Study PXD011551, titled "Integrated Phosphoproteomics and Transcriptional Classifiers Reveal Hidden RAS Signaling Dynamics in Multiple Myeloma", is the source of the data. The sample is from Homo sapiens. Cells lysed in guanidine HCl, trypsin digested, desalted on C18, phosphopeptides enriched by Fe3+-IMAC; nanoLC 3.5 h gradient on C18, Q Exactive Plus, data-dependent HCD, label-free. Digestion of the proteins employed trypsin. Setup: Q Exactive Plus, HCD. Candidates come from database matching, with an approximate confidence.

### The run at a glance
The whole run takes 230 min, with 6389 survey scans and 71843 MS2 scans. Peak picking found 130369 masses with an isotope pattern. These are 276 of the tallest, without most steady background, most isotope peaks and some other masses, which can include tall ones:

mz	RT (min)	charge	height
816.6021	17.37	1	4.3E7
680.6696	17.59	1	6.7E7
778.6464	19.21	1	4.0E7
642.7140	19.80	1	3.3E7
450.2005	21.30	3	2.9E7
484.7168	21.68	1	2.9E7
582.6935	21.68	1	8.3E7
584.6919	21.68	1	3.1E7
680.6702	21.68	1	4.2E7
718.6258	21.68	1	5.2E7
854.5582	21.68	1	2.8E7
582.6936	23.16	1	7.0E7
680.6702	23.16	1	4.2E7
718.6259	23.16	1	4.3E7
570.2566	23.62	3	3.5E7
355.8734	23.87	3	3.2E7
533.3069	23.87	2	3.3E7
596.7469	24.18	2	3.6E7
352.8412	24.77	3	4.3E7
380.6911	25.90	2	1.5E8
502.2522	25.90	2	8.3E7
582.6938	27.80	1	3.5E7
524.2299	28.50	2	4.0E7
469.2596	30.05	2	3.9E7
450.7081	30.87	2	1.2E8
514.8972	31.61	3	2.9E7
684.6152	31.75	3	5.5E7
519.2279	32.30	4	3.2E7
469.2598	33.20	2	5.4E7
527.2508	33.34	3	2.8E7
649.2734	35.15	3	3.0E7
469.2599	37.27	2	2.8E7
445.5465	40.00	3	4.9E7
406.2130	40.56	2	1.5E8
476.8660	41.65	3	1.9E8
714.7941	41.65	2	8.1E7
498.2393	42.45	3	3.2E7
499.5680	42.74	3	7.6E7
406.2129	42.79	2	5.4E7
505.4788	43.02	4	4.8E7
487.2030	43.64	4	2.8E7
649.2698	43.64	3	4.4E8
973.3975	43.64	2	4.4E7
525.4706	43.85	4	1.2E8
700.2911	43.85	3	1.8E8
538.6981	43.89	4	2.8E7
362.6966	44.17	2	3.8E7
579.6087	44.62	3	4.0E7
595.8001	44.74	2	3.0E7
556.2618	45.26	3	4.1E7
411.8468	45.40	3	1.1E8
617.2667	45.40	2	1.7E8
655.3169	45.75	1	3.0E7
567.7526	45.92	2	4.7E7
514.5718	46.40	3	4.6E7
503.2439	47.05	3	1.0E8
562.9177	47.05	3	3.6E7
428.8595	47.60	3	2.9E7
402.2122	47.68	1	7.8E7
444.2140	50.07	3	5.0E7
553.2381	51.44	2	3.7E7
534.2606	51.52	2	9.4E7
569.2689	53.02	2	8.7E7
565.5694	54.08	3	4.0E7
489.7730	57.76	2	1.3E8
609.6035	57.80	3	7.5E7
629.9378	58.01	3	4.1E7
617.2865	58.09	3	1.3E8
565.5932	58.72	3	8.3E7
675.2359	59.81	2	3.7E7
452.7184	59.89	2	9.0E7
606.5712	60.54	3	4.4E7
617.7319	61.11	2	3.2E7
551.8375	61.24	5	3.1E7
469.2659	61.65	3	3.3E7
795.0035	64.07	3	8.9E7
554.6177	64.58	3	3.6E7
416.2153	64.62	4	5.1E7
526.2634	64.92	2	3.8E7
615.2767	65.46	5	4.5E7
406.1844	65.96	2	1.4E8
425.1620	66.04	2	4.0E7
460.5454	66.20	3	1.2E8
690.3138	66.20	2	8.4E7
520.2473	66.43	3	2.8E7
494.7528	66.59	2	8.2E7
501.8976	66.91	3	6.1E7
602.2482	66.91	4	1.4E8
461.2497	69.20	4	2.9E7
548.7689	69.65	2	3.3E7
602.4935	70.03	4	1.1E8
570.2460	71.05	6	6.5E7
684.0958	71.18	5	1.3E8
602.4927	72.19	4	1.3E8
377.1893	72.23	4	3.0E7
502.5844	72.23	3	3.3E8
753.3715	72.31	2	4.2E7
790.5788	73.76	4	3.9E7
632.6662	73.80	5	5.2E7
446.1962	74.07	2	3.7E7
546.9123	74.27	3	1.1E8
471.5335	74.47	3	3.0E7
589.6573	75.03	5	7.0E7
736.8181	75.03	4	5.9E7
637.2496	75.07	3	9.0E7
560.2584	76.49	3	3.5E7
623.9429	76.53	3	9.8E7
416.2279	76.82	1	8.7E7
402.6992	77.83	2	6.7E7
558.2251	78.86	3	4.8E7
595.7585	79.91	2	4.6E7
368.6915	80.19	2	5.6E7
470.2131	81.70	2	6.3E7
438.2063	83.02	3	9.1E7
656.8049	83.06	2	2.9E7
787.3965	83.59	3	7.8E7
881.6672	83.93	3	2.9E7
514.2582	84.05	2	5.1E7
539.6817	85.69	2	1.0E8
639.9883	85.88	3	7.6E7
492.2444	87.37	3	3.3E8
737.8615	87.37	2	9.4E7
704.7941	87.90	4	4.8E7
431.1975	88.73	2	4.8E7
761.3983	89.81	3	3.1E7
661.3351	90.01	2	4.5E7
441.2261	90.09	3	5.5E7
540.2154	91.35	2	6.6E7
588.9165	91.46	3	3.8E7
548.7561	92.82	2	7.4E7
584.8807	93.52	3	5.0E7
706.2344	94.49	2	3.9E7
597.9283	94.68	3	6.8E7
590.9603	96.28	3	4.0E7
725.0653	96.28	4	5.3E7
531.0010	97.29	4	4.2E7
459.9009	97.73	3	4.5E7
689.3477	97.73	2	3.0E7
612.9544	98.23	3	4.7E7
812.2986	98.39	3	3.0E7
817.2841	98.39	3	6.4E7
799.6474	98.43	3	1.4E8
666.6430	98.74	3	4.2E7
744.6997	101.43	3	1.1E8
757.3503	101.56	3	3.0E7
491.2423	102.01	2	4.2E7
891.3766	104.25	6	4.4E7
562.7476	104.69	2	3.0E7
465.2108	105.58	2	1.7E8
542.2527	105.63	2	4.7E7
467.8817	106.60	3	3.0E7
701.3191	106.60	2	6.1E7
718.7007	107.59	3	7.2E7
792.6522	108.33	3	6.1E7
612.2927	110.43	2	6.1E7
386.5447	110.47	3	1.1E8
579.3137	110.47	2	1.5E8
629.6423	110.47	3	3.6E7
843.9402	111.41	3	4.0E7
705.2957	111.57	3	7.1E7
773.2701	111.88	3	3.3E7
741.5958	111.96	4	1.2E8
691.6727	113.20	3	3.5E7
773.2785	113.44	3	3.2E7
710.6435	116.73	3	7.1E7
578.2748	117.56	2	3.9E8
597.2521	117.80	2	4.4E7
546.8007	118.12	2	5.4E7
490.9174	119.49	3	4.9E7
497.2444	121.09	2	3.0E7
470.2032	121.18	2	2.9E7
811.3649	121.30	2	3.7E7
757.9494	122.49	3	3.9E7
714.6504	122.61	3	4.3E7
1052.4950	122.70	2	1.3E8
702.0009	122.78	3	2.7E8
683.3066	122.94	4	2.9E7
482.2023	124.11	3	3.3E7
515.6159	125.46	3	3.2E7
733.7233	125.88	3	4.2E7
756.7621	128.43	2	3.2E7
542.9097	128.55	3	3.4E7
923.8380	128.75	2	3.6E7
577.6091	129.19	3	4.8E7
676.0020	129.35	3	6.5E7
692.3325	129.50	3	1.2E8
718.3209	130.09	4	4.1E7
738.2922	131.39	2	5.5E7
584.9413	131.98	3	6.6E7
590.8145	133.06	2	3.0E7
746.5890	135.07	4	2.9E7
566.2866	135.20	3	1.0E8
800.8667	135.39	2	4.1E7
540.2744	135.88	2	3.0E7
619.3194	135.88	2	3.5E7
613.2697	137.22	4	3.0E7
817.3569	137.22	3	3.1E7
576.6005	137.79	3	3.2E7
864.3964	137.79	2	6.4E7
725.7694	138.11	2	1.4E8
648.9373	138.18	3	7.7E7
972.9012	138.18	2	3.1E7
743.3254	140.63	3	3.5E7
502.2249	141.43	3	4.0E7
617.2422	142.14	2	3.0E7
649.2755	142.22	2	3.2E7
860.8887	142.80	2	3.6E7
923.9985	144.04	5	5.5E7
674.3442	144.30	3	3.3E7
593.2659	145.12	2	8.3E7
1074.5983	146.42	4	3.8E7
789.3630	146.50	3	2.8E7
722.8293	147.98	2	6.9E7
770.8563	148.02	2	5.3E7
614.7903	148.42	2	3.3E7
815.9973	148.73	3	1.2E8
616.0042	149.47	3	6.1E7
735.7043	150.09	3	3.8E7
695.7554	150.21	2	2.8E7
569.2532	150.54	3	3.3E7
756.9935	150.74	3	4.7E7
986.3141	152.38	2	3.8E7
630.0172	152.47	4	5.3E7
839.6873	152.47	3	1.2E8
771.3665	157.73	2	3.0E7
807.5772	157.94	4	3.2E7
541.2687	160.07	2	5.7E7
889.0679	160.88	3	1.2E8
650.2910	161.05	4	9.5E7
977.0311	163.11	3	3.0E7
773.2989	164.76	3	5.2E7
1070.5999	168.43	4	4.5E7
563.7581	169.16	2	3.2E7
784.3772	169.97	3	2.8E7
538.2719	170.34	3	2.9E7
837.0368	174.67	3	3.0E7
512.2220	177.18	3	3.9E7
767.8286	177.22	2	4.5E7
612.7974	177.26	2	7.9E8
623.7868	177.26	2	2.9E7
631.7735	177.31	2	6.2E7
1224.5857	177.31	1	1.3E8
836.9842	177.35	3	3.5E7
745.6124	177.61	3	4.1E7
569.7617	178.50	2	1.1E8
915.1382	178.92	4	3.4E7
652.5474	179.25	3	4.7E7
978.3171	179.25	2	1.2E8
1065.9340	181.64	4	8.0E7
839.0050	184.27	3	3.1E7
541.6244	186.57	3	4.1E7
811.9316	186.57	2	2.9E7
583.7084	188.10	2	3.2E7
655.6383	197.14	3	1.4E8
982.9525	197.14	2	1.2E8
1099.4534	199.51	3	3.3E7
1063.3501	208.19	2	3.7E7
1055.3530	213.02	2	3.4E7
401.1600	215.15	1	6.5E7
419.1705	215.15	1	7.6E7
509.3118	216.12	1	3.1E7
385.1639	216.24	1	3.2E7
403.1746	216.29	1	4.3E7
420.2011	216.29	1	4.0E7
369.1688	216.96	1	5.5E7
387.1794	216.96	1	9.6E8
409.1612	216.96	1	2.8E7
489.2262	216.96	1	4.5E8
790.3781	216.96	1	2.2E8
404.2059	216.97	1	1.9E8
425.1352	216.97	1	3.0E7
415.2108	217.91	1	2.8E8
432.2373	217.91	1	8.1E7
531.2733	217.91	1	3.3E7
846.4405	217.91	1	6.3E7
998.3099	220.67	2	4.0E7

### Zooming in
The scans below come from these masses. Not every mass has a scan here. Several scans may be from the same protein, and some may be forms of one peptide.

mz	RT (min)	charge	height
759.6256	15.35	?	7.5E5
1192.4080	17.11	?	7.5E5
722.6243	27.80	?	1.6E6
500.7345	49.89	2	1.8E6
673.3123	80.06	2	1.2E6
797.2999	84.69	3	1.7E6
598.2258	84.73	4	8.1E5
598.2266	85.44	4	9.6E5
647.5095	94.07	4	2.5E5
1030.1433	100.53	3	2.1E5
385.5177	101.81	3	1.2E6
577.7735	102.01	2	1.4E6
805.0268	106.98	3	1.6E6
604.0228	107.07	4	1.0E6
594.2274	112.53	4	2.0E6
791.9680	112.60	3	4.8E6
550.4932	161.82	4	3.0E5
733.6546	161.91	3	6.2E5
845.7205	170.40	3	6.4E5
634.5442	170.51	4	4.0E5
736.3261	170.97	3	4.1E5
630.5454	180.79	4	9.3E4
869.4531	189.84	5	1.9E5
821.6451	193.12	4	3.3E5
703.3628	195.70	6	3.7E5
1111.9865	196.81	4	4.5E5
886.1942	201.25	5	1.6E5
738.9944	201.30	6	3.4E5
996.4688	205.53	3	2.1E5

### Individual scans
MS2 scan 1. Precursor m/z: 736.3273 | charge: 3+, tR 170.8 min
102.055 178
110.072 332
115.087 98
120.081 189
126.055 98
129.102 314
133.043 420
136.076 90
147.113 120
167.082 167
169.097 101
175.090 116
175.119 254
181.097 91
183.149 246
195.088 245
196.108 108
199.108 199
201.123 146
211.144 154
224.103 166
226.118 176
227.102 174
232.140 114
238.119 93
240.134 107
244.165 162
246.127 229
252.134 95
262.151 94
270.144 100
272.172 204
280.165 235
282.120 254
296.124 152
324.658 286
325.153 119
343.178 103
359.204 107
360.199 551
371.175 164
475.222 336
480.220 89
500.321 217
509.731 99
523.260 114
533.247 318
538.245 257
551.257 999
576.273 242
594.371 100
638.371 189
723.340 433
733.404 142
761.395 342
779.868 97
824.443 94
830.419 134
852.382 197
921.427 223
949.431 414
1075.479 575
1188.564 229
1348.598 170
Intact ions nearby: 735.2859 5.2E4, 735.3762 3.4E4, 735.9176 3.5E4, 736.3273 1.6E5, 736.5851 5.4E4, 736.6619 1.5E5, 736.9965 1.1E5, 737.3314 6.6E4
Assigned peaks: y1 +R (175.119), y2 +G (232.140), y3 +Q (360.199), y4 +D (475.222), y4^2 (238.119), y5 +T (576.273), y6 +F (723.340), y7 +E (852.382), y8 +P (949.431), b2 +HG (195.088), b3 +S (282.120), b5 +PT (480.220), b6 +A (551.257), b7^2 +P (324.658), b8 +I (761.395), b9 +C[Carbamidomethyl] (921.427), y3-NH3 (343.178), y9-H3PO4^2 (509.731), y10-H3PO4 (1075.479), y10-H3PO4^2 (538.245), y11-H3PO4 (1188.564), y12-H3PO4 (1348.598), y14-H3PO4^2 (779.868), b6-H2O (533.247), a6 (523.260), int. AP (169.097), int. PT-H2O (181.097), int. PI-CO (183.149), int. PT (199.108), int. PI (211.144), int. PE (227.102), int. PTA-H2O (252.134), int. PTA (270.144), int. PIC[Carbamidomethyl] (371.175), immonium E (102.055), immonium H (110.072), immonium F (120.081), immonium C(cam) (133.043)
Match: HGSPTAPIC[Carbamidomethyl]LGS[Phospho]PEFTDQGR (confident, 99%)
From: Pleckstrin homology domain-containing family A member 7 (PLEKHA7, Q6IQ23)

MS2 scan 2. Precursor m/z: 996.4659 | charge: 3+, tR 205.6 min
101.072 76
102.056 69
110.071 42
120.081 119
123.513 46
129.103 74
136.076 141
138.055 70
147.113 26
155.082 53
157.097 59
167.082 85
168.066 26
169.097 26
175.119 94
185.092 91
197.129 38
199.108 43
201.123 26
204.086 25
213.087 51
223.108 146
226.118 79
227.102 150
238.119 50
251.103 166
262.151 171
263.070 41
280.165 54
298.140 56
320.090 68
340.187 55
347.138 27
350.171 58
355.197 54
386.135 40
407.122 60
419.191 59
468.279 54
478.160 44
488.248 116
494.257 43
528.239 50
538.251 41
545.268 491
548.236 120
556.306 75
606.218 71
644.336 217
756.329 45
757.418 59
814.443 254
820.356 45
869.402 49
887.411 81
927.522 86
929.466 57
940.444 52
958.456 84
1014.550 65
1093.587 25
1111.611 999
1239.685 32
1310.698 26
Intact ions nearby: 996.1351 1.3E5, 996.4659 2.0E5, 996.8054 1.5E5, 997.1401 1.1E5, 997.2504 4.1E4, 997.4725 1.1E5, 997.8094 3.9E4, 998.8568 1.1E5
Assigned peaks: y1 +R (175.119), y2 +S (262.151), y4 +PE (488.248), y5 +G (545.268), y6 +V (644.336), y7 +L (757.418), y8 +G (814.443), y9 +L (927.522), y10 +S (1014.550), y11 +P (1111.611), y11^2 (556.306), y13 +AQ (1310.698), b2 +SY (251.103), b3 +V (350.171), y5-NH3 (528.239), b4-H3PO4 (419.191), b5-H3PO4 (548.236), b8-H3PO4 (887.411), b9-H3PO4 (958.456), a2 (223.108), int. VG-CO (129.103), int. GP (155.082), int. VG (157.097), int. PS-H2O (167.082), int. PS (185.092), int. EP-CO (199.108), int. LS (201.123), int. QP (226.118), int. EP (227.102), int. DM[Oxidation] (263.070), int. GDM[Oxidation] (320.090), int. PEL (340.187), int. M[Oxidation]AQ (347.138), int. PSLG (355.197), int. SGDM[Oxidation] (407.122), int. PSLGL (468.279), immonium Q (101.072), immonium E (102.056), immonium Y (136.076)
Match: SYVS[Phospho]EPELATLSGDM[Oxidation]AQPSLGLVGPESR as its M+1 isotope (leaning, 75%) / SYVSEPELATLS[Phospho]GDM[Oxidation]AQPSLGLVGPESR as its M+1 isotope (doubtful, 15%) / SYVSEPELAT[Phospho]LSGDM[Oxidation]AQPSLGLVGPESR as its M+1 isotope (doubtful, 5%)
Localization is not certain.
From: Pleckstrin homology domain-containing family A member 7 (PLEKHA7, Q6IQ23)

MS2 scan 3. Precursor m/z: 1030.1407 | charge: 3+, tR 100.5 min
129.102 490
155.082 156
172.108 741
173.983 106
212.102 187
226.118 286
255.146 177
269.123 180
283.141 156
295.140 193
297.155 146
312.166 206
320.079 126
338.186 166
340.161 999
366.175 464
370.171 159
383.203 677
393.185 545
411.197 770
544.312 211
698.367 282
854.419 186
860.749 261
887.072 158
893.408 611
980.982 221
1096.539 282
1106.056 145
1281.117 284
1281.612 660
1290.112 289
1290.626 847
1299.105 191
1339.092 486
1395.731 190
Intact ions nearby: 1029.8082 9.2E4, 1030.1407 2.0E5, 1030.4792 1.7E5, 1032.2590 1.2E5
Assigned peaks: y6 (544.312), y16 (1395.731), y16^2 (698.367), b3 +GGP (212.102), b4 +G (269.123), b5 +A (340.161), b6 +A (411.197), y1-H2O (129.102), y31-H3PO4^2 (1290.112), b6-H2O (393.185), a5 (312.166), a6 (383.203), int. PGA (226.118), int. GPGA (283.141), int. PGAA (297.155), int. PGGAS (370.171)
Match: GGPGAAPGGASPASSSSAASS[Phospho]PSSGRAPGAAPSAAAK as its M+1 isotope (doubtful, 20%) / GGPGAAPGGAS[Phospho]PASSSSAASSPSSGRAPGAAPSAAAK as its M+1 isotope (doubtful, 20%) / none of these (tentative, 60%)
Localization is not certain.
From: Krueppel-like factor 16 (KLF16, Q9BXK1), if the peptide is right

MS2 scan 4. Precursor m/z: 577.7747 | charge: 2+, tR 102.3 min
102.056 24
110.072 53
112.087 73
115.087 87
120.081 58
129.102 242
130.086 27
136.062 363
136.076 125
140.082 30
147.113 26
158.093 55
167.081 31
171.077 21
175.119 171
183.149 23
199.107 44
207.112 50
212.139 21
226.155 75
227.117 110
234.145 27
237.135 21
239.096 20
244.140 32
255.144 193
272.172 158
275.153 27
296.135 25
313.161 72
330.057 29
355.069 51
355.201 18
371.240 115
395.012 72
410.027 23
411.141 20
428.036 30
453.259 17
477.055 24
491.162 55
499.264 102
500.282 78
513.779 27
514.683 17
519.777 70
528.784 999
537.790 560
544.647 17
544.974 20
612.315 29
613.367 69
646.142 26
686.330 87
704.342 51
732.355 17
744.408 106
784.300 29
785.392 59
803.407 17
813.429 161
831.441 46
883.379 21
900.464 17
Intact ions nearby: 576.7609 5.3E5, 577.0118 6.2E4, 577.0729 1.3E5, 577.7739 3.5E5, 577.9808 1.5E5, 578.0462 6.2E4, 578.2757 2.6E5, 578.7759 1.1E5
Assigned peaks: y1 +R (175.119), y2 +P (272.172), y3 +V (371.240), y4 +E (500.282), y5 +L (613.367), y6 +M (744.408), b2 +SR (244.140), b3 +S[Phospho] (411.141), b6 +MLE (784.300), b7 +V (883.379), y1-NH3 (158.093), y2-NH3 (255.144), y7-H3PO4 (813.429), b2-NH3 (227.117), b3-H3PO4 (313.161), b6-H3PO4 (686.330), b7-H3PO4 (785.392), precursor-H3PO4^2 (528.784), immonium E (102.056), immonium R-NH3 (112.087)
Match: SRS[Phospho]MLEVPR (fairly confident, 90%) / S[Phospho]RSMLEVPR (doubtful, 5%)
Localization is not certain.
From: Pleckstrin homology domain-containing family A member 7 (PLEKHA7, Q6IQ23)

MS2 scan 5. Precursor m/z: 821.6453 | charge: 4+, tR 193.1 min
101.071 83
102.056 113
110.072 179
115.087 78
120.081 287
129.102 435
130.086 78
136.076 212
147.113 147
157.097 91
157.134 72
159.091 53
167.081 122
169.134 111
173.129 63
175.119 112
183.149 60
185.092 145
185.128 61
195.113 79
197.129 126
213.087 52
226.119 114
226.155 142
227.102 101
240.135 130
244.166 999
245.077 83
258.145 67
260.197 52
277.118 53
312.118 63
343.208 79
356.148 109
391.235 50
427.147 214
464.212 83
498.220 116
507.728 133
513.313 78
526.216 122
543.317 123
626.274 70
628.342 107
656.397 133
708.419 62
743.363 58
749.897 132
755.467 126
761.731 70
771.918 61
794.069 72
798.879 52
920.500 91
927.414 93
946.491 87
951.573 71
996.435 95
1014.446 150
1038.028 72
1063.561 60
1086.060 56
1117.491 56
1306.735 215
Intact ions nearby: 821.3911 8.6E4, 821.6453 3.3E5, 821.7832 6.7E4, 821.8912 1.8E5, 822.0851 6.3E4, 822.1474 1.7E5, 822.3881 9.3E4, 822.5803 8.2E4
Assigned peaks: y1 +K (147.113), y2 +P (244.166), y5 +ALD (543.317), y6 +L (656.397), y7 +V (755.467), y9 +PV (951.573), y12 +PEE (1306.735), y16^2 (920.500), y19^2 +PSF (1086.060), b4 (513.313), b5 +D (628.342), b6 +D (743.363), y1-H2O (129.102), y1-NH3 (130.086), y2-H2O (226.155), b8-H3PO4 (927.414), b8-H3PO4^2 (464.212), b9-H3PO4 (1014.446), b9-H3PO4^2 (507.728), b19-H3PO4^2 (1117.491), int. SP-CO (157.097), int. LA-CO (157.134), int. SP-H2O (167.081), int. PV-CO (169.134), int. SP (185.092), int. LA (185.128), int. PV (197.129), int. DP (213.087), int. PE (227.102), int. EK-H2O (240.135), int. EK (258.145), int. FE (277.118), int. PEE (356.148), immonium E (102.056), immonium F (120.081)
Match: RKLDDDS[Phospho]DSPSFFEEKPEEPVVLALDPK as its M+1 isotope (leaning, 70%) / RKLDDDSDS[Phospho]PSFFEEKPEEPVVLALDPK as its M+1 isotope (doubtful, 20%)
Localization is not certain.
From: Activity-dependent neuroprotector homeobox protein (ADNP, Q9H2P0)

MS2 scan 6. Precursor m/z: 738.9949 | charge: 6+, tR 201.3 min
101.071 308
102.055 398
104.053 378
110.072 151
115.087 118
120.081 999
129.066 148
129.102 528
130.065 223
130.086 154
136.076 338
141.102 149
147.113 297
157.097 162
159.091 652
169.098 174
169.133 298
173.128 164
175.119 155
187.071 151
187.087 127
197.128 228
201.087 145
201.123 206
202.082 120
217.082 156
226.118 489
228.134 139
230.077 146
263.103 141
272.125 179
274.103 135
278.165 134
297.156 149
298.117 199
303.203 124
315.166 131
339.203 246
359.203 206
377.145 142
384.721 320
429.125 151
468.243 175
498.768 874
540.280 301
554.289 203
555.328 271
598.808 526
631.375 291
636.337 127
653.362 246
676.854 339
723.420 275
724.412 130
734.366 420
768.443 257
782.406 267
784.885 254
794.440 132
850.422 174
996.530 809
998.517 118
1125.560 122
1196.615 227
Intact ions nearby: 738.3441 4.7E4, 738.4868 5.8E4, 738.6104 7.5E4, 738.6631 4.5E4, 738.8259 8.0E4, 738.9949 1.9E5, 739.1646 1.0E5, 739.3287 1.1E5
Assigned peaks: y1 +K (147.113), y3 +GV (303.203), y7 (631.375), y8 +H (768.443), y8^2 (384.721), y10 +PM (996.530), y10^2 (498.768), y12 +AE (1196.615), y12^2 (598.808), y14^2 +GV (676.854), y15^2 +D (734.366), y16^2 +T (784.885), b2 +LS (201.123), b3 +N (315.166), b5 +PQ (540.280), b6 +I (653.362), b7 +E (782.406), y1-H2O (129.102), y1-NH3 (130.086), y11-H2O^2 (554.289), b3-H2O (297.156), b6-NH3 (636.337), a2 (173.128), int. AG (129.066), int. GV (157.097), int. GE (187.071), int. AE (201.087), int. SN (202.082), int. SE (217.082), int. PQ (226.118), int. GVA (228.134), int. DN (230.077), int. FD (263.103), int. DGV (272.125), int. TDG (274.103), int. PQI (339.203), int. FDN (377.145), int. PQIE (468.243), immonium Q (101.071), immonium E (102.055), immonium M (104.053), immonium H (110.072), immonium F (120.081), immonium W (159.091)
Match: LSNPQIEWQNS[Phospho]TIDSEDGEQFDNMTDGVAEPMHGSLAGVK as its M+2 isotope (tentative, 40%) / LSNPQIEWQNSTIDS[Phospho]EDGEQFDNMTDGVAEPMHGSLAGVK as its M+2 isotope (doubtful, 30%) / LSNPQIEWQNST[Phospho]IDSEDGEQFDNMTDGVAEPMHGSLAGVK as its M+2 isotope (doubtful, 15%) / none of these (doubtful, 15%)
Localization is not certain.
From: Activity-dependent neuroprotector homeobox protein (ADNP, Q9H2P0)

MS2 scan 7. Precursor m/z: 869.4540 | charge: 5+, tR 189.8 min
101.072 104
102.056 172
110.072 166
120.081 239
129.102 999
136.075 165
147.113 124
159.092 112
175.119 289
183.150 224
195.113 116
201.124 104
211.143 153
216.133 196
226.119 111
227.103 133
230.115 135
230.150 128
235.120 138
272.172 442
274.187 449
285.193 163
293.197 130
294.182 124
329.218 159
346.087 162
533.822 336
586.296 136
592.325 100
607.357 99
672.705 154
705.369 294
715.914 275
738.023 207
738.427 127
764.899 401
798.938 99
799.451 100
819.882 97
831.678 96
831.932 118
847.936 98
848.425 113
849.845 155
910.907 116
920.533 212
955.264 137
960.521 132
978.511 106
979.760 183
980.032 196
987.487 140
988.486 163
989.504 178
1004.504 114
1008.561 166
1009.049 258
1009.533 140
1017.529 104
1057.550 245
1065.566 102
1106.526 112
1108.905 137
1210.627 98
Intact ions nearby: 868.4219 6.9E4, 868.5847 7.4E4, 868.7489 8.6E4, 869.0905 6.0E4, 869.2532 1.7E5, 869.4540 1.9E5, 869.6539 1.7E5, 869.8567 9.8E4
Assigned peaks: y1 +R (175.119), y2 +V (274.187), y9^2 (533.822), y13^2 (764.899), y19^2 (1106.526), y19^3 (738.023), b2 +KT (230.150), b3 +V (329.218), b8 (920.533), b11^2 +PPV (607.357), b15^2 (799.451), y13-H3PO4^2 (715.914), y15-H3PO4^2 (847.936), y19-H3PO4^2 (1057.550), int. PPV (294.182), int. PLFPH (592.325), immonium Q (101.072), immonium E (102.056), immonium H (110.072), immonium F (120.081)
Match: KTVPLFPHPPVPSLSTSESKPPPQPS[Phospho]PPTS[Phospho]PVRTPLEVR as its M+2 isotope (leaning, 75%) / KTVPLFPHPPVPSLSTSESKPPPQPS[Phospho]PPT[Phospho]SPVRTPLEVR as its M+2 isotope (doubtful, 10%) / none of these (doubtful, 15%)
Localization is not certain.
From: Pleckstrin homology domain-containing family A member 7 (PLEKHA7, Q6IQ23)

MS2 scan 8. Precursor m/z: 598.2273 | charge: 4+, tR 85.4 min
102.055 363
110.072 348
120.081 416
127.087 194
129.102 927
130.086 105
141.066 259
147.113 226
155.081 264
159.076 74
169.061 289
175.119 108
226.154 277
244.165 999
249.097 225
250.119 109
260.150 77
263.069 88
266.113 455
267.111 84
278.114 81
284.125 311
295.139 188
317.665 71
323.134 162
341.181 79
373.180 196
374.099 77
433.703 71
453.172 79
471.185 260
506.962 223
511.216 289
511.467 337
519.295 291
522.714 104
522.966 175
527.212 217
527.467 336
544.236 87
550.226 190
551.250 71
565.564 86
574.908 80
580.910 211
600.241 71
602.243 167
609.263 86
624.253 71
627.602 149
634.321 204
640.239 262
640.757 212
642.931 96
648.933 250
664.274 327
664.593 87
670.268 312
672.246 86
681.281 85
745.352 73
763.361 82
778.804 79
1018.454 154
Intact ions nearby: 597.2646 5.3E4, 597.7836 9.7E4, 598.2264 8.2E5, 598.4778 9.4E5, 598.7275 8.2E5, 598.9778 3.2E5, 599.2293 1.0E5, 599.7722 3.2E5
Assigned peaks: y1 +K (147.113), y2 +P (244.165), y4 +M[Oxidation]K (519.295), y4^2 (260.150), y5 +D (634.321), y5^2 (317.665), y6 +E (763.361), b3 +EGP (284.125), y1-H2O (129.102), y1-NH3 (130.086), y2-H2O (226.154), y6-H2O (745.352), y6-H2O^2 (373.180), y9-H3PO4 (1018.454), y11-H3PO4^2 (640.757), b2-H2O (169.061), b3-H2O (266.113), b4-H2O (323.134), a1 (102.055), a2 (159.076), int. GEEH (453.172), int. PGEEH (550.226), immonium H (110.072), immonium F (120.081)
Match: EGPGEEHFEDM[Oxidation]AS[Phospho]DEDM[Oxidation]KPK (fairly confident, 90%)
From: AT-rich interactive domain-containing protein 3A (ARID3A, Q99856)

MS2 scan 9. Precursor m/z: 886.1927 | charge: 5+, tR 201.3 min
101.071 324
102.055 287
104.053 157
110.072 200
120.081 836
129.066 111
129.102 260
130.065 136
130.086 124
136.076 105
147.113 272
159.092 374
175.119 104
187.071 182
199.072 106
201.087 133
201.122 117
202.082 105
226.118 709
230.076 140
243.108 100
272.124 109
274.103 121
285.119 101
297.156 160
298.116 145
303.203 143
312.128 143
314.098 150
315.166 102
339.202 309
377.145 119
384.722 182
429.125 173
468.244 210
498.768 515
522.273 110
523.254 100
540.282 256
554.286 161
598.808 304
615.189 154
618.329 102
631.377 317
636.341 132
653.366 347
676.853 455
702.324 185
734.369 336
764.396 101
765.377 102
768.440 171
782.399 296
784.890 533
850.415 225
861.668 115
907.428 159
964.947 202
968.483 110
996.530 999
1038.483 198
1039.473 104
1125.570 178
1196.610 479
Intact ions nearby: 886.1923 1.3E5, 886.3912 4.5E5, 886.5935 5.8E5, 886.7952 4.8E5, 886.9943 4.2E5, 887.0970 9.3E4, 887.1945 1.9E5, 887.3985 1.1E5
Assigned peaks: y1 +K (147.113), y3 +GV (303.203), y7 (631.377), y8 +H (768.440), y8^2 (384.722), y10 +PM (996.530), y10^2 (498.768), y11 +E (1125.570), y12 +A (1196.610), y12^2 (598.808), y14^2 +GV (676.853), y15^2 +D (734.369), y16^2 +T (784.890), y17^2 +M (850.415), y18^2 +N (907.428), y19^2 +D (964.947), y20^2 +F (1038.483), b2 +LS (201.122), b3 +N (315.166), b5 +PQ (540.282), b6 +I (653.366), b7 +E (782.399), b8 +W (968.483), y1-H2O (129.102), y1-NH3 (130.086), y11-H2O^2 (554.286), b3-H2O (297.156), b5-H2O (522.273), b5-NH3 (523.254), b6-NH3 (636.341), b7-H2O (764.396), b7-NH3 (765.377), int. AG (129.066), int. GE (187.071), int. AE (201.087), int. SN (202.082), int. PQ (226.118), int. DN (230.076), int. QN (243.108), int. DGV (272.124), int. TDG (274.103), int. PQI (339.202), int. FDN (377.145), int. PQIE (468.244), immonium Q (101.071), immonium E (102.055), immonium M (104.053), immonium H (110.072), immonium F (120.081), immonium W (159.092)
Match: LSNPQIEWQNS[Phospho]TIDSEDGEQFDNMTDGVAEPMHGSLAGVK (tentative, 45%) / LSNPQIEWQNSTIDS[Phospho]EDGEQFDNMTDGVAEPMHGSLAGVK (doubtful, 35%) / LSNPQIEWQNST[Phospho]IDSEDGEQFDNMTDGVAEPMHGSLAGVK (doubtful, 20%)
Localization is not certain.
From: Activity-dependent neuroprotector homeobox protein (ADNP, Q9H2P0)

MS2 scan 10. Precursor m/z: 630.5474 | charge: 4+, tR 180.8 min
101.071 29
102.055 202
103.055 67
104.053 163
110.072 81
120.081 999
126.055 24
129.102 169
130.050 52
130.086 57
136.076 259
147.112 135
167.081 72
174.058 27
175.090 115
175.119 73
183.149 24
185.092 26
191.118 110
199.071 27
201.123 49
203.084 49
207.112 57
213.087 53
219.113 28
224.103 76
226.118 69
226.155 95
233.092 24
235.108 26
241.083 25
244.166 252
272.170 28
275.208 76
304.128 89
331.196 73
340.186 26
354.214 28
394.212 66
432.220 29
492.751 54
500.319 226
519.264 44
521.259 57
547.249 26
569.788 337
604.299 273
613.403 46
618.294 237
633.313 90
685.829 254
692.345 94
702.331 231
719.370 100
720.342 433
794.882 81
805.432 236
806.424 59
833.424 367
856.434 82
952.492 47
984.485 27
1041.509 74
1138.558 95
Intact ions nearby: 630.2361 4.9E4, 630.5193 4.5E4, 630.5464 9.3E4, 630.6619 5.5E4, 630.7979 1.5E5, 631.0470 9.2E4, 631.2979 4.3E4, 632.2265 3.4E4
Assigned peaks: y1 +K (147.112), y2 +P (244.166), y3 +S (331.196), y7 (719.370), y8 +H (856.434), y10 +GA (984.485), y10^2 (492.751), y11 +G (1041.509), y11^2 (521.259), y12 +P (1138.558), y12^2 (569.788), b4 (519.264), b6 +GG (633.313), b7 +S (720.342), b8 +L (833.424), y1-H2O (129.102), y1-NH3 (130.086), y2-H2O (226.155), y13-H3PO4^2 (604.299), y14-H3PO4^2 (685.829), y16-H3PO4^2 (794.882), b7-H2O (702.331), a7 (692.345), a8 (805.432), int. SP-H2O (167.081), int. SP (185.092), int. FA-CO (191.118), int. SL (201.123), int. SF-CO (207.112), int. FA (219.113), int. SF (235.108), immonium Q (101.071), immonium M (104.053), immonium H (110.072), immonium F (120.081), immonium Y (136.076)
Match: RQSFGGSLFAYS[Phospho]PGGAHGMLSSPK (confident, 99%)
From: AT-rich interactive domain-containing protein 3A (ARID3A, Q99856)

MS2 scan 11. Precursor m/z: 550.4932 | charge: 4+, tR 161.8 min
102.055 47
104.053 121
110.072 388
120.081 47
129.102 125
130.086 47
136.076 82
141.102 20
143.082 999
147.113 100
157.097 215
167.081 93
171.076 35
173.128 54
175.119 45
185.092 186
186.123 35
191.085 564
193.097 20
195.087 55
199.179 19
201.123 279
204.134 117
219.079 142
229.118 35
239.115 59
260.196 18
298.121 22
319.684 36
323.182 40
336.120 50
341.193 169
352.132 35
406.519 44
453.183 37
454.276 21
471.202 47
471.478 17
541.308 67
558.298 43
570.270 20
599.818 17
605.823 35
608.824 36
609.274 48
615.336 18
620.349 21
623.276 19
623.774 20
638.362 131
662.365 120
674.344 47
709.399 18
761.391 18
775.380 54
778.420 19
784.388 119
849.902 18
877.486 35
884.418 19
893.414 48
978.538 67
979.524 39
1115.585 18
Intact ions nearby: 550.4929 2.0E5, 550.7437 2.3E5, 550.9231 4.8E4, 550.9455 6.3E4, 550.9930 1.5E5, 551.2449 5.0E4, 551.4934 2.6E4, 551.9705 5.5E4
Assigned peaks: y1 +K (147.113), y2 +G (204.134), y3 +H (341.193), y4 +L (454.276), y5 +S (541.308), y6 +P (638.362), y6^2 (319.684), y7 +A (709.399), b2 +SM (219.079), y1-H2O (129.102), y1-NH3 (130.086), y2-H2O (186.123), y3-H2O (323.182), y6-H2O (620.349), y8-H3PO4 (778.420), y9-H3PO4 (877.486), y10-H3PO4 (978.538), y11-H3PO4 (1115.585), y11-H3PO4^2 (558.298), y12-H3PO4^2 (608.824), y13-H3PO4^2 (674.344), y15-H3PO4^2 (784.388), y16-H3PO4^2 (849.902), b3-H2O (298.121), a2 (191.085), int. PS-CO (157.097), int. PS-H2O (167.081), int. TV-CO (173.128), int. PS (185.092), int. HG (195.087), int. TV (201.123), int. TH (239.115), int. MGY (352.132), int. GYMT (453.183), int. MTHT (471.202), immonium M (104.053), immonium H (110.072), immonium Y (136.076)
Match: SMPSMGYMTHTVS[Phospho]APSLHGK (fairly confident, 85%) / SMPSMGYMTHT[Phospho]VSAPSLHGK (doubtful, 10%)
Localization is not certain.
From: Pleckstrin homology domain-containing family A member 7 (PLEKHA7, Q6IQ23)

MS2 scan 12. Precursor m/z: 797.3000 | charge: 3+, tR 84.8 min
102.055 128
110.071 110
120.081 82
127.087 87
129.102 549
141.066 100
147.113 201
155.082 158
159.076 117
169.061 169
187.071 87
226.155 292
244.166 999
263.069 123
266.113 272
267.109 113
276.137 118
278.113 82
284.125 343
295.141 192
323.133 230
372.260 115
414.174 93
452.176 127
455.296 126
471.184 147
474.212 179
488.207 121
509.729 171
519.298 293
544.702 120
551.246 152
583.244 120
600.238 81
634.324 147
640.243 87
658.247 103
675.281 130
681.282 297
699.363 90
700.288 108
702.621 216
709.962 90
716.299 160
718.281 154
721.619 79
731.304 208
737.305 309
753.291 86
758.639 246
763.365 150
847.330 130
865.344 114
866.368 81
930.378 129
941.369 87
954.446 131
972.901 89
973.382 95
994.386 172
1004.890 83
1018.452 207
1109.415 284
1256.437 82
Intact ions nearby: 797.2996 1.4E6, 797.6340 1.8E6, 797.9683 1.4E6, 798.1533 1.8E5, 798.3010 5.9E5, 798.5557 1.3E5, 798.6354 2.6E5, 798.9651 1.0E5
Same neutral mass as scan 8, at another charge. Recurring here: that scan's b3, y1, y2, y4, y5 and y6.
Assigned peaks: y1 +K (147.113), y2 +P (244.166), y3 +K (372.260), y4 +M[Oxidation] (519.298), y5 +D (634.324), y6 +E (763.365), b2 +EG (187.071), b3 +P (284.125), y1-H2O (129.102), y2-H2O (226.155), y4-CH4SO (455.296), y6-CH4SO (699.363), y8-H3PO4^2 (474.212), y9-H3PO4 (1018.452), y9-H3PO4^2 (509.729), y10-H3PO4^2 (583.244), y17-H3PO4^2 (1004.890), b2-H2O (169.061), b3-H2O (266.113), b4-H2O (323.133), b5-H2O (452.176), b7-H2O (718.281), b8-H2O (865.344), b9-H2O (994.386), b10-H2O (1109.415), b11-H2O (1256.437), a1 (102.055), a2 (159.076), int. GP-CO (127.087), int. GP (155.082), int. DM[Oxidation] (263.069), int. EH (267.109), int. M[Oxidation]K (276.137), int. EHF (414.174), immonium H (110.071), immonium F (120.081)
Match: EGPGEEHFEDM[Oxidation]AS[Phospho]DEDM[Oxidation]KPK (confident, 99%)
From: AT-rich interactive domain-containing protein 3A (ARID3A, Q99856)

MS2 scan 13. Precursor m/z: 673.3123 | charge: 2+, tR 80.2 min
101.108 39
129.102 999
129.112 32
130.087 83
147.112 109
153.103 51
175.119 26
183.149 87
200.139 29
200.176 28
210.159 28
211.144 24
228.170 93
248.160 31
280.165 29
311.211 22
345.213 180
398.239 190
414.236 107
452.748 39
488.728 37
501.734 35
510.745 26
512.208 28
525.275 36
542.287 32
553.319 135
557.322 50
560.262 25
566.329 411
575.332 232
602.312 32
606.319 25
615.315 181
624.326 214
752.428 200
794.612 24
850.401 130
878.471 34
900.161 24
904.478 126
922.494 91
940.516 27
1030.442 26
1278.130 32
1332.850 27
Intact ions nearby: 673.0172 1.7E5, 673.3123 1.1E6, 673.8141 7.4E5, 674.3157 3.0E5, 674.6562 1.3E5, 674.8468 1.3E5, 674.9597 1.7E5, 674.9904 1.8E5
Assigned peaks: y1 +K (147.112), y2 +T (248.160), y3 +P (345.213), y4 +S[Phospho] (512.208), y7 +PLQ (850.401), b2 +KV (228.170), y1-H2O (129.102), y1-NH3 (130.087), y4-H3PO4 (414.236), y5-H3PO4 (542.287), y7-H3PO4 (752.428), y9-H3PO4^2 (510.745), b2-H2O (210.159), b2-NH3 (211.144), b3-H2O (311.211), b4-H3PO4 (398.239), a1 (101.108), a2 (200.176), precursor-H3PO4^2 (624.326)
Match: KVTS[Phospho]PLQS[Phospho]PTK (fairly confident, 90%) / KVT[Phospho]SPLQS[Phospho]PTK (doubtful, 10%)
Localization is not certain.
From: Pleckstrin homology domain-containing family A member 7 (PLEKHA7, Q6IQ23)

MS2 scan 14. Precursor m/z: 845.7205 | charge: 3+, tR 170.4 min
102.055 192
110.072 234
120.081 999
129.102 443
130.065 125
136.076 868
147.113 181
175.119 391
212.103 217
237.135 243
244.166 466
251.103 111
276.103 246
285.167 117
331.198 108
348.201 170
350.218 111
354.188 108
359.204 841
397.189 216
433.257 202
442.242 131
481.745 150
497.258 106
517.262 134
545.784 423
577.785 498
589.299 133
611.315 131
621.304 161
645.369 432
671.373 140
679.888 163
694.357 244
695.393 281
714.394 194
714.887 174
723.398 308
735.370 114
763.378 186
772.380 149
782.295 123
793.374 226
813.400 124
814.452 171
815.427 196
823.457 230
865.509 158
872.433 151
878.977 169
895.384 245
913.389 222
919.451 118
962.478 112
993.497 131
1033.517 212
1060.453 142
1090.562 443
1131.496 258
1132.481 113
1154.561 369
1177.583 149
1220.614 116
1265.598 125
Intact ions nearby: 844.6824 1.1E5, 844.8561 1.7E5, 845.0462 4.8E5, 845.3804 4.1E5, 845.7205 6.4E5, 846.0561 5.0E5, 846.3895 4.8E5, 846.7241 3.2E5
Against scan 10, the neutral mass is about 15.98 Da heavier. The peaks in common include scan 10's y1, y2 and y3. Shifted by that mass, divided by the ion's charge: scan 10's y8 to 872.433, y12 to 1154.561, y12^2 to 577.785.
Assigned peaks: y1 +K (147.113), y2 +P (244.166), y3 +S (331.198), y7 (735.370), y8 +H (872.433), y12 (1154.561), y12^2 (577.785), y13^2 +S (621.304), b2 +RQ (285.167), b8 (913.389), b9 +F (1060.453), b10 +A (1131.496), y1-H2O (129.102), y7-CH4SO (671.373), y12-CH4SO (1090.562), y12-CH4SO^2 (545.784), y13-CH4SO^2 (589.299), b3-H3PO4 (354.188), b7-H2O (782.295), b8-H2O (895.384), b9-H3PO4 (962.478), b9-H3PO4^2 (481.745), b10-H3PO4 (1033.517), b10-H3PO4^2 (517.262), int. PGG (212.103), int. YS (251.103), immonium H (110.072), immonium F (120.081), immonium Y (136.076)
Match: RQS[Phospho]FGGSLFAYSPGGAHGM[Oxidation]LSSPK (fairly confident, 95%)
From: AT-rich interactive domain-containing protein 3A (ARID3A, Q99856)

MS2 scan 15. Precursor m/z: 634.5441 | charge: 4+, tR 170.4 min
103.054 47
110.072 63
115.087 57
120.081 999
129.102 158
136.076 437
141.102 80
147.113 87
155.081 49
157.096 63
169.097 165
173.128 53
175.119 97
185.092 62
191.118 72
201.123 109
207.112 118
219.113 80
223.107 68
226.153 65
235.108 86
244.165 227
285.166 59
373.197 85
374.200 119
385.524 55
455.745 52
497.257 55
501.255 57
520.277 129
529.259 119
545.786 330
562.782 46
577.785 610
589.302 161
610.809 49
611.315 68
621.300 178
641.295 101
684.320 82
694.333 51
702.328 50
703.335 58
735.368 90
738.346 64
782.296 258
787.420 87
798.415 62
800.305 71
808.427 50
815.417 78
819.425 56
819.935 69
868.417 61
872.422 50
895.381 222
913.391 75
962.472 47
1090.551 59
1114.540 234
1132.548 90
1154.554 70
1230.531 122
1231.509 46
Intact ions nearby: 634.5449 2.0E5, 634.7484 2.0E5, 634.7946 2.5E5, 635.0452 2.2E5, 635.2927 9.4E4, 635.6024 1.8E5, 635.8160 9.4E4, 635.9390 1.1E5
The same neutral mass as scan 14, in a different charge state and at about the same time. Shared peaks include scan 14's b8, y1, y2, y7, y8, y12, y12^2 and y13^2.
Assigned peaks: y1 +K (147.113), y2 +P (244.165), y7 (735.368), y8 +H (872.422), y11^2 +GGA (529.259), y12 +P (1154.554), y12^2 (577.785), y12^3 (385.524), y13^2 +S (621.300), y15^2 +AY (738.346), y17^2 +LF (868.417), b2 +RQ (285.166), b7 (800.305), b8 +L (913.391), y1-H2O (129.102), y2-H2O (226.153), y3-H2O^2 (157.096), y8-CH4SO (808.427), y11-CH4SO^2 (497.257), y12-CH4SO^2 (545.786), y13-CH4SO^2 (589.302), b4-H3PO4 (501.255), b7-H3PO4 (702.328), b7-H2O (782.296), b8-H3PO4 (815.417), b8-H2O (895.381), b9-H3PO4 (962.472), int. PG (155.081), int. SL-CO (173.128), int. SP (185.092), int. FA-CO (191.118), int. SL (201.123), int. AY-CO (207.112), int. FA (219.113), int. AY (235.108), immonium H (110.072), immonium F (120.081), immonium Y (136.076)
Match: RQS[Phospho]FGGSLFAYSPGGAHGM[Oxidation]LSSPK (confident, 98%)
From: AT-rich interactive domain-containing protein 3A (ARID3A, Q99856)

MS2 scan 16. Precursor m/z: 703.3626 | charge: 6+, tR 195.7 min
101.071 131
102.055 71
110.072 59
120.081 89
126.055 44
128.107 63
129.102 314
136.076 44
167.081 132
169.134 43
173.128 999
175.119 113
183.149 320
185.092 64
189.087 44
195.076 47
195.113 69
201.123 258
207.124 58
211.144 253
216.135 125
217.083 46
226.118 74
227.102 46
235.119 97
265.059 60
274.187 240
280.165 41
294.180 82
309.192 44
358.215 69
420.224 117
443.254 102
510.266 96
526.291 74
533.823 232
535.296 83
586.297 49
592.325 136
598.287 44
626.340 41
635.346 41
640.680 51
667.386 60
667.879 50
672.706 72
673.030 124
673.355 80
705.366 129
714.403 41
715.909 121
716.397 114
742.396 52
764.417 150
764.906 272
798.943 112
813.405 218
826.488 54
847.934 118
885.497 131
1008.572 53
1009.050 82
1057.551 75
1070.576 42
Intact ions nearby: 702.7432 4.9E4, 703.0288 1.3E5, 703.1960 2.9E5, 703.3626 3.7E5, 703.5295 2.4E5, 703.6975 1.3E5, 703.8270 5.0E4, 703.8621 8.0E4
Assigned peaks: y1 +R (175.119), y2 +V (274.187), y6 (714.403), y9^2 +PVR (533.823), y13^2 (764.906), y13^3 (510.266), y15^3 +PS[Phospho] (598.287), b2 +TV (201.123), b12^2 (635.346), y12-H3PO4^2 (667.386), y13-H3PO4^2 (715.909), y15-H3PO4^2 (847.934), y19-H3PO4^2 (1057.551), b3-H2O (280.165), b12-H2O^2 (626.340), a2 (173.128), int. PPV (294.180), int. PLF (358.215), int. PPPQ (420.224), int. PLFPH (592.325), immonium Q (101.071), immonium E (102.055), immonium H (110.072), immonium F (120.081)
Match: TVPLFPHPPVPSLSTSESKPPPQPS[Phospho]PPTS[Phospho]PVRTPLEVR as its M+2 isotope (leaning, 75%) / TVPLFPHPPVPSLSTSESKPPPQPS[Phospho]PPT[Phospho]SPVRTPLEVR as its M+2 isotope (doubtful, 10%) / none of these (doubtful, 15%)
Localization is not certain.
From: Pleckstrin homology domain-containing family A member 7 (PLEKHA7, Q6IQ23)

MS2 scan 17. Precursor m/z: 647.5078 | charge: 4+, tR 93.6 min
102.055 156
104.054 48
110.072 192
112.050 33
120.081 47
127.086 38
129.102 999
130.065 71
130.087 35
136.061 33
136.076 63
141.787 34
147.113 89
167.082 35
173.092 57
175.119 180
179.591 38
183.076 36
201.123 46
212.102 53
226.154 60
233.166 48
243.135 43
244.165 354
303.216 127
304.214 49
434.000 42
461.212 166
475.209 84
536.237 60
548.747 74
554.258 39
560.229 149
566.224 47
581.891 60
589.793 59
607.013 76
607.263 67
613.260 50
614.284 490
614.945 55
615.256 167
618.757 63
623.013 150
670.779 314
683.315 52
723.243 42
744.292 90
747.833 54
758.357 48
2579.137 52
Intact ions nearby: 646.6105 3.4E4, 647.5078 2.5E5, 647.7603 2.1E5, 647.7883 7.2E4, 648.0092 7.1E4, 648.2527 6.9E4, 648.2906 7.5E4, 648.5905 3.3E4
Assigned peaks: y1 +K (147.113), y2 +P (244.165), b6 (554.258), b7 +E (683.315), b9^2 +EH (475.209), b10^2 +F (548.747), b11^2 +E (613.260), b12^2 +D (670.779), b13^2 +M[Oxidation] (744.292), y1-H2O (129.102), y1-NH3 (130.087), y2-H2O (226.154), precursor-H3PO4^4 (623.013), int. GPG (212.102), immonium E (102.055), immonium M (104.054), immonium H (110.072), immonium F (120.081)
Match: GREGPGEEHFEDM[Oxidation]AS[Phospho]DEDMKPK (leaning, 80%) / GREGPGEEHFEDMAS[Phospho]DEDM[Oxidation]KPK (doubtful, 10%)
Localization is not certain.
From: AT-rich interactive domain-containing protein 3A (ARID3A, Q99856)

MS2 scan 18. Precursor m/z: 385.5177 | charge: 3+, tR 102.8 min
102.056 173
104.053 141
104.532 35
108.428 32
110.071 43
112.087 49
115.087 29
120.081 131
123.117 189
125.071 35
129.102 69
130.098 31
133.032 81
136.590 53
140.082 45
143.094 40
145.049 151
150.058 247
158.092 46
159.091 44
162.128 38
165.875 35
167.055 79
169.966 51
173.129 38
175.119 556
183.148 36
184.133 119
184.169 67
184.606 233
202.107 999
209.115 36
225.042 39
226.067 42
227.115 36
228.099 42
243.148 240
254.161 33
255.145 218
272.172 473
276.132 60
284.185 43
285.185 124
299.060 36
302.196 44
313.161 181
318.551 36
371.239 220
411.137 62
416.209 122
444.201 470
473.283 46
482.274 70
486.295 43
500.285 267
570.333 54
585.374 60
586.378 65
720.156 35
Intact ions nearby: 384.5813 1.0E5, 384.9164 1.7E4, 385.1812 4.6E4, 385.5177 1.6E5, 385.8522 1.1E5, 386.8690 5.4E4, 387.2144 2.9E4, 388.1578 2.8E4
The same neutral mass as scan 4, in a different charge state. Recurring here: scan 4's b3, y1, y2, y3 and y4.
Assigned peaks: y1 +R (175.119), y2 +P (272.172), y2^2 (136.590), y3 +V (371.239), y4 +E (500.285), b3 +SRS[Phospho] (411.137), y1-NH3 (158.092), y2-H2O (254.161), y2-NH3 (255.145), y4-H2O (482.274), b2-NH3 (227.115), b3-H3PO4 (313.161), b4-H3PO4 (444.201), immonium E (102.056), immonium M (104.053), immonium R-NH3 (112.087)
Match: SRS[Phospho]MLEVPR (fairly confident, 85%) / S[Phospho]RSMLEVPR (doubtful, 15%)
Localization is not certain.
From: Pleckstrin homology domain-containing family A member 7 (PLEKHA7, Q6IQ23)

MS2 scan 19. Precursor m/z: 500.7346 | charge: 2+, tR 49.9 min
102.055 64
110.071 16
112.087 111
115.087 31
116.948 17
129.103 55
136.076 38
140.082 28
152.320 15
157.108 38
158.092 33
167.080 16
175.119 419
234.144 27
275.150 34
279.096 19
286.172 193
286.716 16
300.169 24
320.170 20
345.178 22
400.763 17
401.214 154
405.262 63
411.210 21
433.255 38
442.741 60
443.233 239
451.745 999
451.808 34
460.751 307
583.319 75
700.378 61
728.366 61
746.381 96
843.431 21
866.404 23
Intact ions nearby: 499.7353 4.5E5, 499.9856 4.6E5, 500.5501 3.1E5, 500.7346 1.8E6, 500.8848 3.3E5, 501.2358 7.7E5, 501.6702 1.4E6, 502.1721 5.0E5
Assigned peaks: y1 +R (175.119), y3 +PE (401.214), b2 +RY (320.170), b3 +L (433.255), y1-H2O (157.108), y1-NH3 (158.092), y5-H3PO4 (583.319), y6-H3PO4 (746.381), b5-H3PO4^2 (300.169), b6-H3PO4 (728.366), a3 (405.262), precursor-H3PO4^2 (451.745), immonium E (102.055), immonium R-NH3 (112.087), immonium Y (136.076)
Match: RYLS[Phospho]PER (confident, 99%)
From: Isoform 2 of Echinoderm microtubule-associated protein-like 2 (EML2, O95834-2) (or a close relative)

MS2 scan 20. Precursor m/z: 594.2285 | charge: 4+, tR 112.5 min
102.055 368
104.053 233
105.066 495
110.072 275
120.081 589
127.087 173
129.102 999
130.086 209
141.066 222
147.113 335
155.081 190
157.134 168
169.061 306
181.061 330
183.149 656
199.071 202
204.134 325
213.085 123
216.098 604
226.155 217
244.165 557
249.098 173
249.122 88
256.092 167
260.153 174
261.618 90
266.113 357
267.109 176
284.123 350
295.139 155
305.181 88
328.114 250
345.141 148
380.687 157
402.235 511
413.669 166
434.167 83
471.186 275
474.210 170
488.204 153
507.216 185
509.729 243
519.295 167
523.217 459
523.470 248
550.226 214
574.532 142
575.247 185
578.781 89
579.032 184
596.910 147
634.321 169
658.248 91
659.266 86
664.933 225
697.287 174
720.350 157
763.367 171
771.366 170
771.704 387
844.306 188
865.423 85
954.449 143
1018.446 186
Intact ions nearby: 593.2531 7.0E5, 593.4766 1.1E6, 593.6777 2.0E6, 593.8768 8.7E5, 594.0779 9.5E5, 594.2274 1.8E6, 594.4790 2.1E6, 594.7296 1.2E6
Relative to scan 12, the neutral mass is about 15.99 Da lighter. The peaks in common include scan 12's b3, y1, y2, y4, y5 and y6.
Assigned peaks: y1 +K (147.113), y2 +P (244.165), y4 +M[Oxidation]K (519.295), y4^2 (260.153), y5 +D (634.321), y6 +E (763.367), b3 +EGP (284.123), y1-H2O (129.102), y1-NH3 (130.086), y2-H2O (226.155), y8-H3PO4^2 (474.210), y9-H3PO4 (1018.446), y9-H3PO4^2 (509.729), y10-H3PO4^2 (575.247), y12-H3PO4^2 (697.287), b2-H2O (169.061), b3-H2O (266.113), a1 (102.055), int. PGEEH (550.226), immonium M (104.053), immonium H (110.072), immonium F (120.081)
Match: EGPGEEHFEDMAS[Phospho]DEDM[Oxidation]KPK (confident, 99%)
From: AT-rich interactive domain-containing protein 3A (ARID3A, Q99856)

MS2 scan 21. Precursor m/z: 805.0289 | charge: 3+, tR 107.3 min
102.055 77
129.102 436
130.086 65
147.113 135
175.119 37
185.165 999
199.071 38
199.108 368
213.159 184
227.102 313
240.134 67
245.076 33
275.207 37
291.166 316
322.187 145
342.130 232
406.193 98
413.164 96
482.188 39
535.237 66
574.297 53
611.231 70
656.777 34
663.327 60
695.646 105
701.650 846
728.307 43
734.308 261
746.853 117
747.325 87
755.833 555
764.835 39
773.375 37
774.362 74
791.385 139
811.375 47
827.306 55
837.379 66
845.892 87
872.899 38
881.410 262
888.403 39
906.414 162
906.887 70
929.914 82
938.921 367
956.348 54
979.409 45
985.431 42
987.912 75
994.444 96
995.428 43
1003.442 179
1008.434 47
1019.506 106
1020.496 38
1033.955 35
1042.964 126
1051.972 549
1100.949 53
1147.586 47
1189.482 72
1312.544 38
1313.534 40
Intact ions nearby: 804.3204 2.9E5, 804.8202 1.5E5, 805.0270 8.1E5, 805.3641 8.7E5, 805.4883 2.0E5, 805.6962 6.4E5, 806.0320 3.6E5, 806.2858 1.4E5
Assigned peaks: y1 +K (147.113), y3 +GS (291.166), y4 +D (406.193), y5 +E (535.237), y6 +K (663.327), y7 +Q (791.385), y8 +D (906.414), y9 +L (1019.506), y10 +K (1147.586), y10^2 (574.297), y13^2 +SEE (746.853), y14^2 +E (811.375), y17^2 +DAS[Phospho] (987.912), y19^2 +PE (1100.949), y19^3 (734.308), b2 +VI (213.159), y1-H2O (129.102), y1-NH3 (130.086), y7-H2O (773.375), y7-NH3 (774.362), y8-H2O (888.403), y15-H3PO4^2 (845.892), y16-H3PO4^2 (881.410), y17-H3PO4^2 (938.921), y17-NH3^2 (979.409), y18-H3PO4^2 (1003.442), y19-H3PO4^2 (1051.972), b17-H2O^2 (995.428), a2 (185.165), int. PE-CO (199.108), int. PE (227.102), int. ED (245.076), int. PED (342.130), int. PEDA (413.164), immonium E (102.055)
Match: VIPEDAS[Phospho]ESEEKLDQKEDGSK (confident, 98%)
From: Activity-dependent neuroprotector homeobox protein (ADNP, Q9H2P0)

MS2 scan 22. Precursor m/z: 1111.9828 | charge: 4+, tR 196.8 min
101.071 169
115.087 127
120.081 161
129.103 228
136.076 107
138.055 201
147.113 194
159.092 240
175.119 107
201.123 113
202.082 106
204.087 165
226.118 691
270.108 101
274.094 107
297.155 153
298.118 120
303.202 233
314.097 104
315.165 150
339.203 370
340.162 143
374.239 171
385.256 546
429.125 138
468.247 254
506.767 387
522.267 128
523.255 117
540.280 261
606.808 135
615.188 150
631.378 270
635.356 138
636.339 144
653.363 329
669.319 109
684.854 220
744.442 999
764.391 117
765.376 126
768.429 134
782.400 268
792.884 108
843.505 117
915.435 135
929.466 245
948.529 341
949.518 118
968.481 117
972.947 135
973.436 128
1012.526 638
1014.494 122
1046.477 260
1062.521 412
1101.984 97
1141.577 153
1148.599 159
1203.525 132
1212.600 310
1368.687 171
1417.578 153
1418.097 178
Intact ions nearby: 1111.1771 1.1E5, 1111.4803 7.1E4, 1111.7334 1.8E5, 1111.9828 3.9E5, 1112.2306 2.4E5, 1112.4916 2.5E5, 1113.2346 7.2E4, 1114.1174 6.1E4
Assigned peaks: y1 +K (147.113), y3 +GV (303.202), y4 +A (374.239), y7 +GSL (631.378), y8 +H (768.429), y10 +PM[Oxidation] (1012.526), y10^2 (506.767), y11 +E (1141.577), y12 +A (1212.600), y12^2 (606.808), y14 +GV (1368.687), y14^2 (684.854), y16^2 +TD (792.884), y18^2 +NM (915.435), y19^2 +D (972.947), y20^2 +F (1046.477), y23^2 +GEQ (1203.525), b2 +LS (201.123), b3 +N (315.165), b5 +PQ (540.280), b6 +I (653.363), b7 +E (782.400), b8 +W (968.481), y1-H2O (129.103), y10-CH4SO (948.529), y12-CH4SO (1148.599), y21-NH3^2 (1101.984), y27-H3PO4^2 (1417.578), b3-H2O (297.155), b5-H2O (522.267), b5-NH3 (523.255), b6-H2O (635.356), b6-NH3 (636.339), b7-H2O (764.391), b7-NH3 (765.376), int. SN (202.082), int. PQ (226.118), int. PQI (339.203), int. NPQ (340.162), int. PQIE (468.247), immonium Q (101.071), immonium F (120.081), immonium W (159.092)
Match: LSNPQIEWQNSTIDS[Phospho]EDGEQFDNMTDGVAEPM[Oxidation]HGSLAGVK as its M+2 isotope (doubtful, 35%) / LSNPQIEWQNS[Phospho]TIDSEDGEQFDNMTDGVAEPM[Oxidation]HGSLAGVK as its M+2 isotope (doubtful, 30%) / LSNPQIEWQNST[Phospho]IDSEDGEQFDNMTDGVAEPM[Oxidation]HGSLAGVK as its M+2 isotope (doubtful, 15%) / LSNPQIEWQN[Deamidated]STIDS[Phospho]EDGEQFDNMTDGVAEPM[Oxidation]HGSLAGVK as its M+1 isotope (doubtful, 10%)
From: Activity-dependent neuroprotector homeobox protein (ADNP, Q9H2P0)

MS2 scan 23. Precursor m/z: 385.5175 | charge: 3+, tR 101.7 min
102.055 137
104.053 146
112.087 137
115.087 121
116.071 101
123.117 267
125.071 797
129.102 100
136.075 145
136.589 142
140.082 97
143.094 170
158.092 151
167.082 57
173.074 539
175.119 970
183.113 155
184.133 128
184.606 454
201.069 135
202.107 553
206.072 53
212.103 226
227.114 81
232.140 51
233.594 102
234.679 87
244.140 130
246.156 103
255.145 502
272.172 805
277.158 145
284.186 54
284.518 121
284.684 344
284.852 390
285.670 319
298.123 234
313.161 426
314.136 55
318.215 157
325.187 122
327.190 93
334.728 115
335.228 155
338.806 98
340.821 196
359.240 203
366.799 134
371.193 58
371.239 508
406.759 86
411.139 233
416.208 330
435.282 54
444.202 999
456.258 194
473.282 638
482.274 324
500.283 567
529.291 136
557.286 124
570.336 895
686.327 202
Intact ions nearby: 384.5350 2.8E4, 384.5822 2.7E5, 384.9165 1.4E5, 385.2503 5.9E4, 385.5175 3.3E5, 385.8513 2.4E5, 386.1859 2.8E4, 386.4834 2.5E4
The same precursor as scan 18. The peaks in common include scan 18's b3, y1, y2, y2^2, y3 and y4.
Assigned peaks: y1 +R (175.119), y2 +P (272.172), y2^2 (136.589), y3 +V (371.239), y4 +E (500.283), b2 +SR (244.140), b3 +S[Phospho] (411.139), b3^2 (206.072), y1-NH3 (158.092), y2-NH3 (255.145), y4-H2O (482.274), b2-NH3 (227.114), b3-H3PO4 (313.161), b4-H3PO4 (444.202), b5-H3PO4 (557.286), b6-H3PO4 (686.327), immonium E (102.055), immonium M (104.053), immonium R-NH3 (112.087)
Match: SRS[Phospho]MLEVPR (confident, 98%)
From: Pleckstrin homology domain-containing family A member 7 (PLEKHA7, Q6IQ23)

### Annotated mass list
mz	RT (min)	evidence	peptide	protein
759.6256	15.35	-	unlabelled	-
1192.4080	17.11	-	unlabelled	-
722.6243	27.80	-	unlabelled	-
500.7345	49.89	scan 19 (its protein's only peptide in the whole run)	RYLS[Phospho]PER	EML2 (or a close relative) (rests on one peptide)
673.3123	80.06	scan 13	KVTS[Phospho]PLQS[Phospho]PTK (site uncertain)	PLEKHA7
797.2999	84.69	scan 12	EGPGEEHFEDM[Oxidation]AS[Phospho]DEDM[Oxidation]KPK	ARID3A
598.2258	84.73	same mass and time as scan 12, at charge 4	EGPGEEHFEDM[Oxidation]AS[Phospho]DEDM[Oxidation]KPK	ARID3A
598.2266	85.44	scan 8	EGPGEEHFEDM[Oxidation]AS[Phospho]DEDM[Oxidation]KPK	ARID3A
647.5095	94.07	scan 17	GREGPGEEHFEDM[Oxidation]AS[Phospho]DEDMKPK (site uncertain)	ARID3A
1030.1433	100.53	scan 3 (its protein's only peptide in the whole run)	GGPGAAPGGASPASSSSAASS[Phospho]PSSGRAPGAAPSAAAK as its M+1 isotope (only a guess)	KLF16, if the peptide is right (rests on one peptide)
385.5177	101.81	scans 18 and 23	SRS[Phospho]MLEVPR	PLEKHA7
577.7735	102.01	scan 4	SRS[Phospho]MLEVPR (site uncertain)	PLEKHA7
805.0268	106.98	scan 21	VIPEDAS[Phospho]ESEEKLDQKEDGSK	ADNP
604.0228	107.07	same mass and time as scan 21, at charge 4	VIPEDAS[Phospho]ESEEKLDQKEDGSK	ADNP
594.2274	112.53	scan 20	EGPGEEHFEDMAS[Phospho]DEDM[Oxidation]KPK	ARID3A
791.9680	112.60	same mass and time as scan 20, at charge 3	EGPGEEHFEDMAS[Phospho]DEDM[Oxidation]KPK	ARID3A
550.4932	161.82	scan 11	SMPSMGYMTHTVS[Phospho]APSLHGK (site uncertain)	PLEKHA7
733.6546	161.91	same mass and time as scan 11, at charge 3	SMPSMGYMTHTVS[Phospho]APSLHGK (site uncertain)	PLEKHA7
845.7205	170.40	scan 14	RQS[Phospho]FGGSLFAYSPGGAHGM[Oxidation]LSSPK	ARID3A
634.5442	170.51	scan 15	RQS[Phospho]FGGSLFAYSPGGAHGM[Oxidation]LSSPK	ARID3A
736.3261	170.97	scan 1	HGSPTAPIC[Carbamidomethyl]LGS[Phospho]PEFTDQGR	PLEKHA7
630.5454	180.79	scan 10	RQSFGGSLFAYS[Phospho]PGGAHGMLSSPK	ARID3A
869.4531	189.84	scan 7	KTVPLFPHPPVPSLSTSESKPPPQPS[Phospho]PPTS[Phospho]PVRTPLEVR as its M+2 isotope (site uncertain)	PLEKHA7
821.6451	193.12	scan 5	RKLDDDS[Phospho]DSPSFFEEKPEEPVVLALDPK as its M+1 isotope (site uncertain)	ADNP
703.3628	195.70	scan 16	TVPLFPHPPVPSLSTSESKPPPQPS[Phospho]PPTS[Phospho]PVRTPLEVR as its M+2 isotope (site uncertain)	PLEKHA7
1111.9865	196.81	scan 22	LSNPQIEWQNSTIDS[Phospho]EDGEQFDNMTDGVAEPM[Oxidation]HGSLAGVK as its M+2 isotope (modification uncertain)	ADNP
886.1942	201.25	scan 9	LSNPQIEWQNS[Phospho]TIDSEDGEQFDNMTDGVAEPMHGSLAGVK (site uncertain)	ADNP
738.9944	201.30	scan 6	LSNPQIEWQNS[Phospho]TIDSEDGEQFDNMTDGVAEPMHGSLAGVK as its M+2 isotope (site uncertain)	ADNP
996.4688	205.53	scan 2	SYVS[Phospho]EPELATLSGDM[Oxidation]AQPSLGLVGPESR as its M+1 isotope (site uncertain)	PLEKHA7

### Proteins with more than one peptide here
- Scans 1, 2, 4, 7, 11, 13, 16, 18 and 23: 7 peptides of Pleckstrin homology domain-containing family A member 7 (PLEKHA7, Q6IQ23). These scans cover residues 534-562, 631-650, 842-880, 900-910 and 983-1010 of its 1121 residues.
- Scans 5, 6, 9, 21 and 22: 3 peptides of Activity-dependent neuroprotector homeobox protein (ADNP, Q9H2P0). These scans cover residues 730-757, 915-935 and 1057-1096 of its 1102 residues.
- Scans 8, 10, 12, 14, 15, 17 and 20: 3 peptides of AT-rich interactive domain-containing protein 3A (ARID3A, Q99856). These scans cover residues 105-126 and 351-374 of its 593 residues.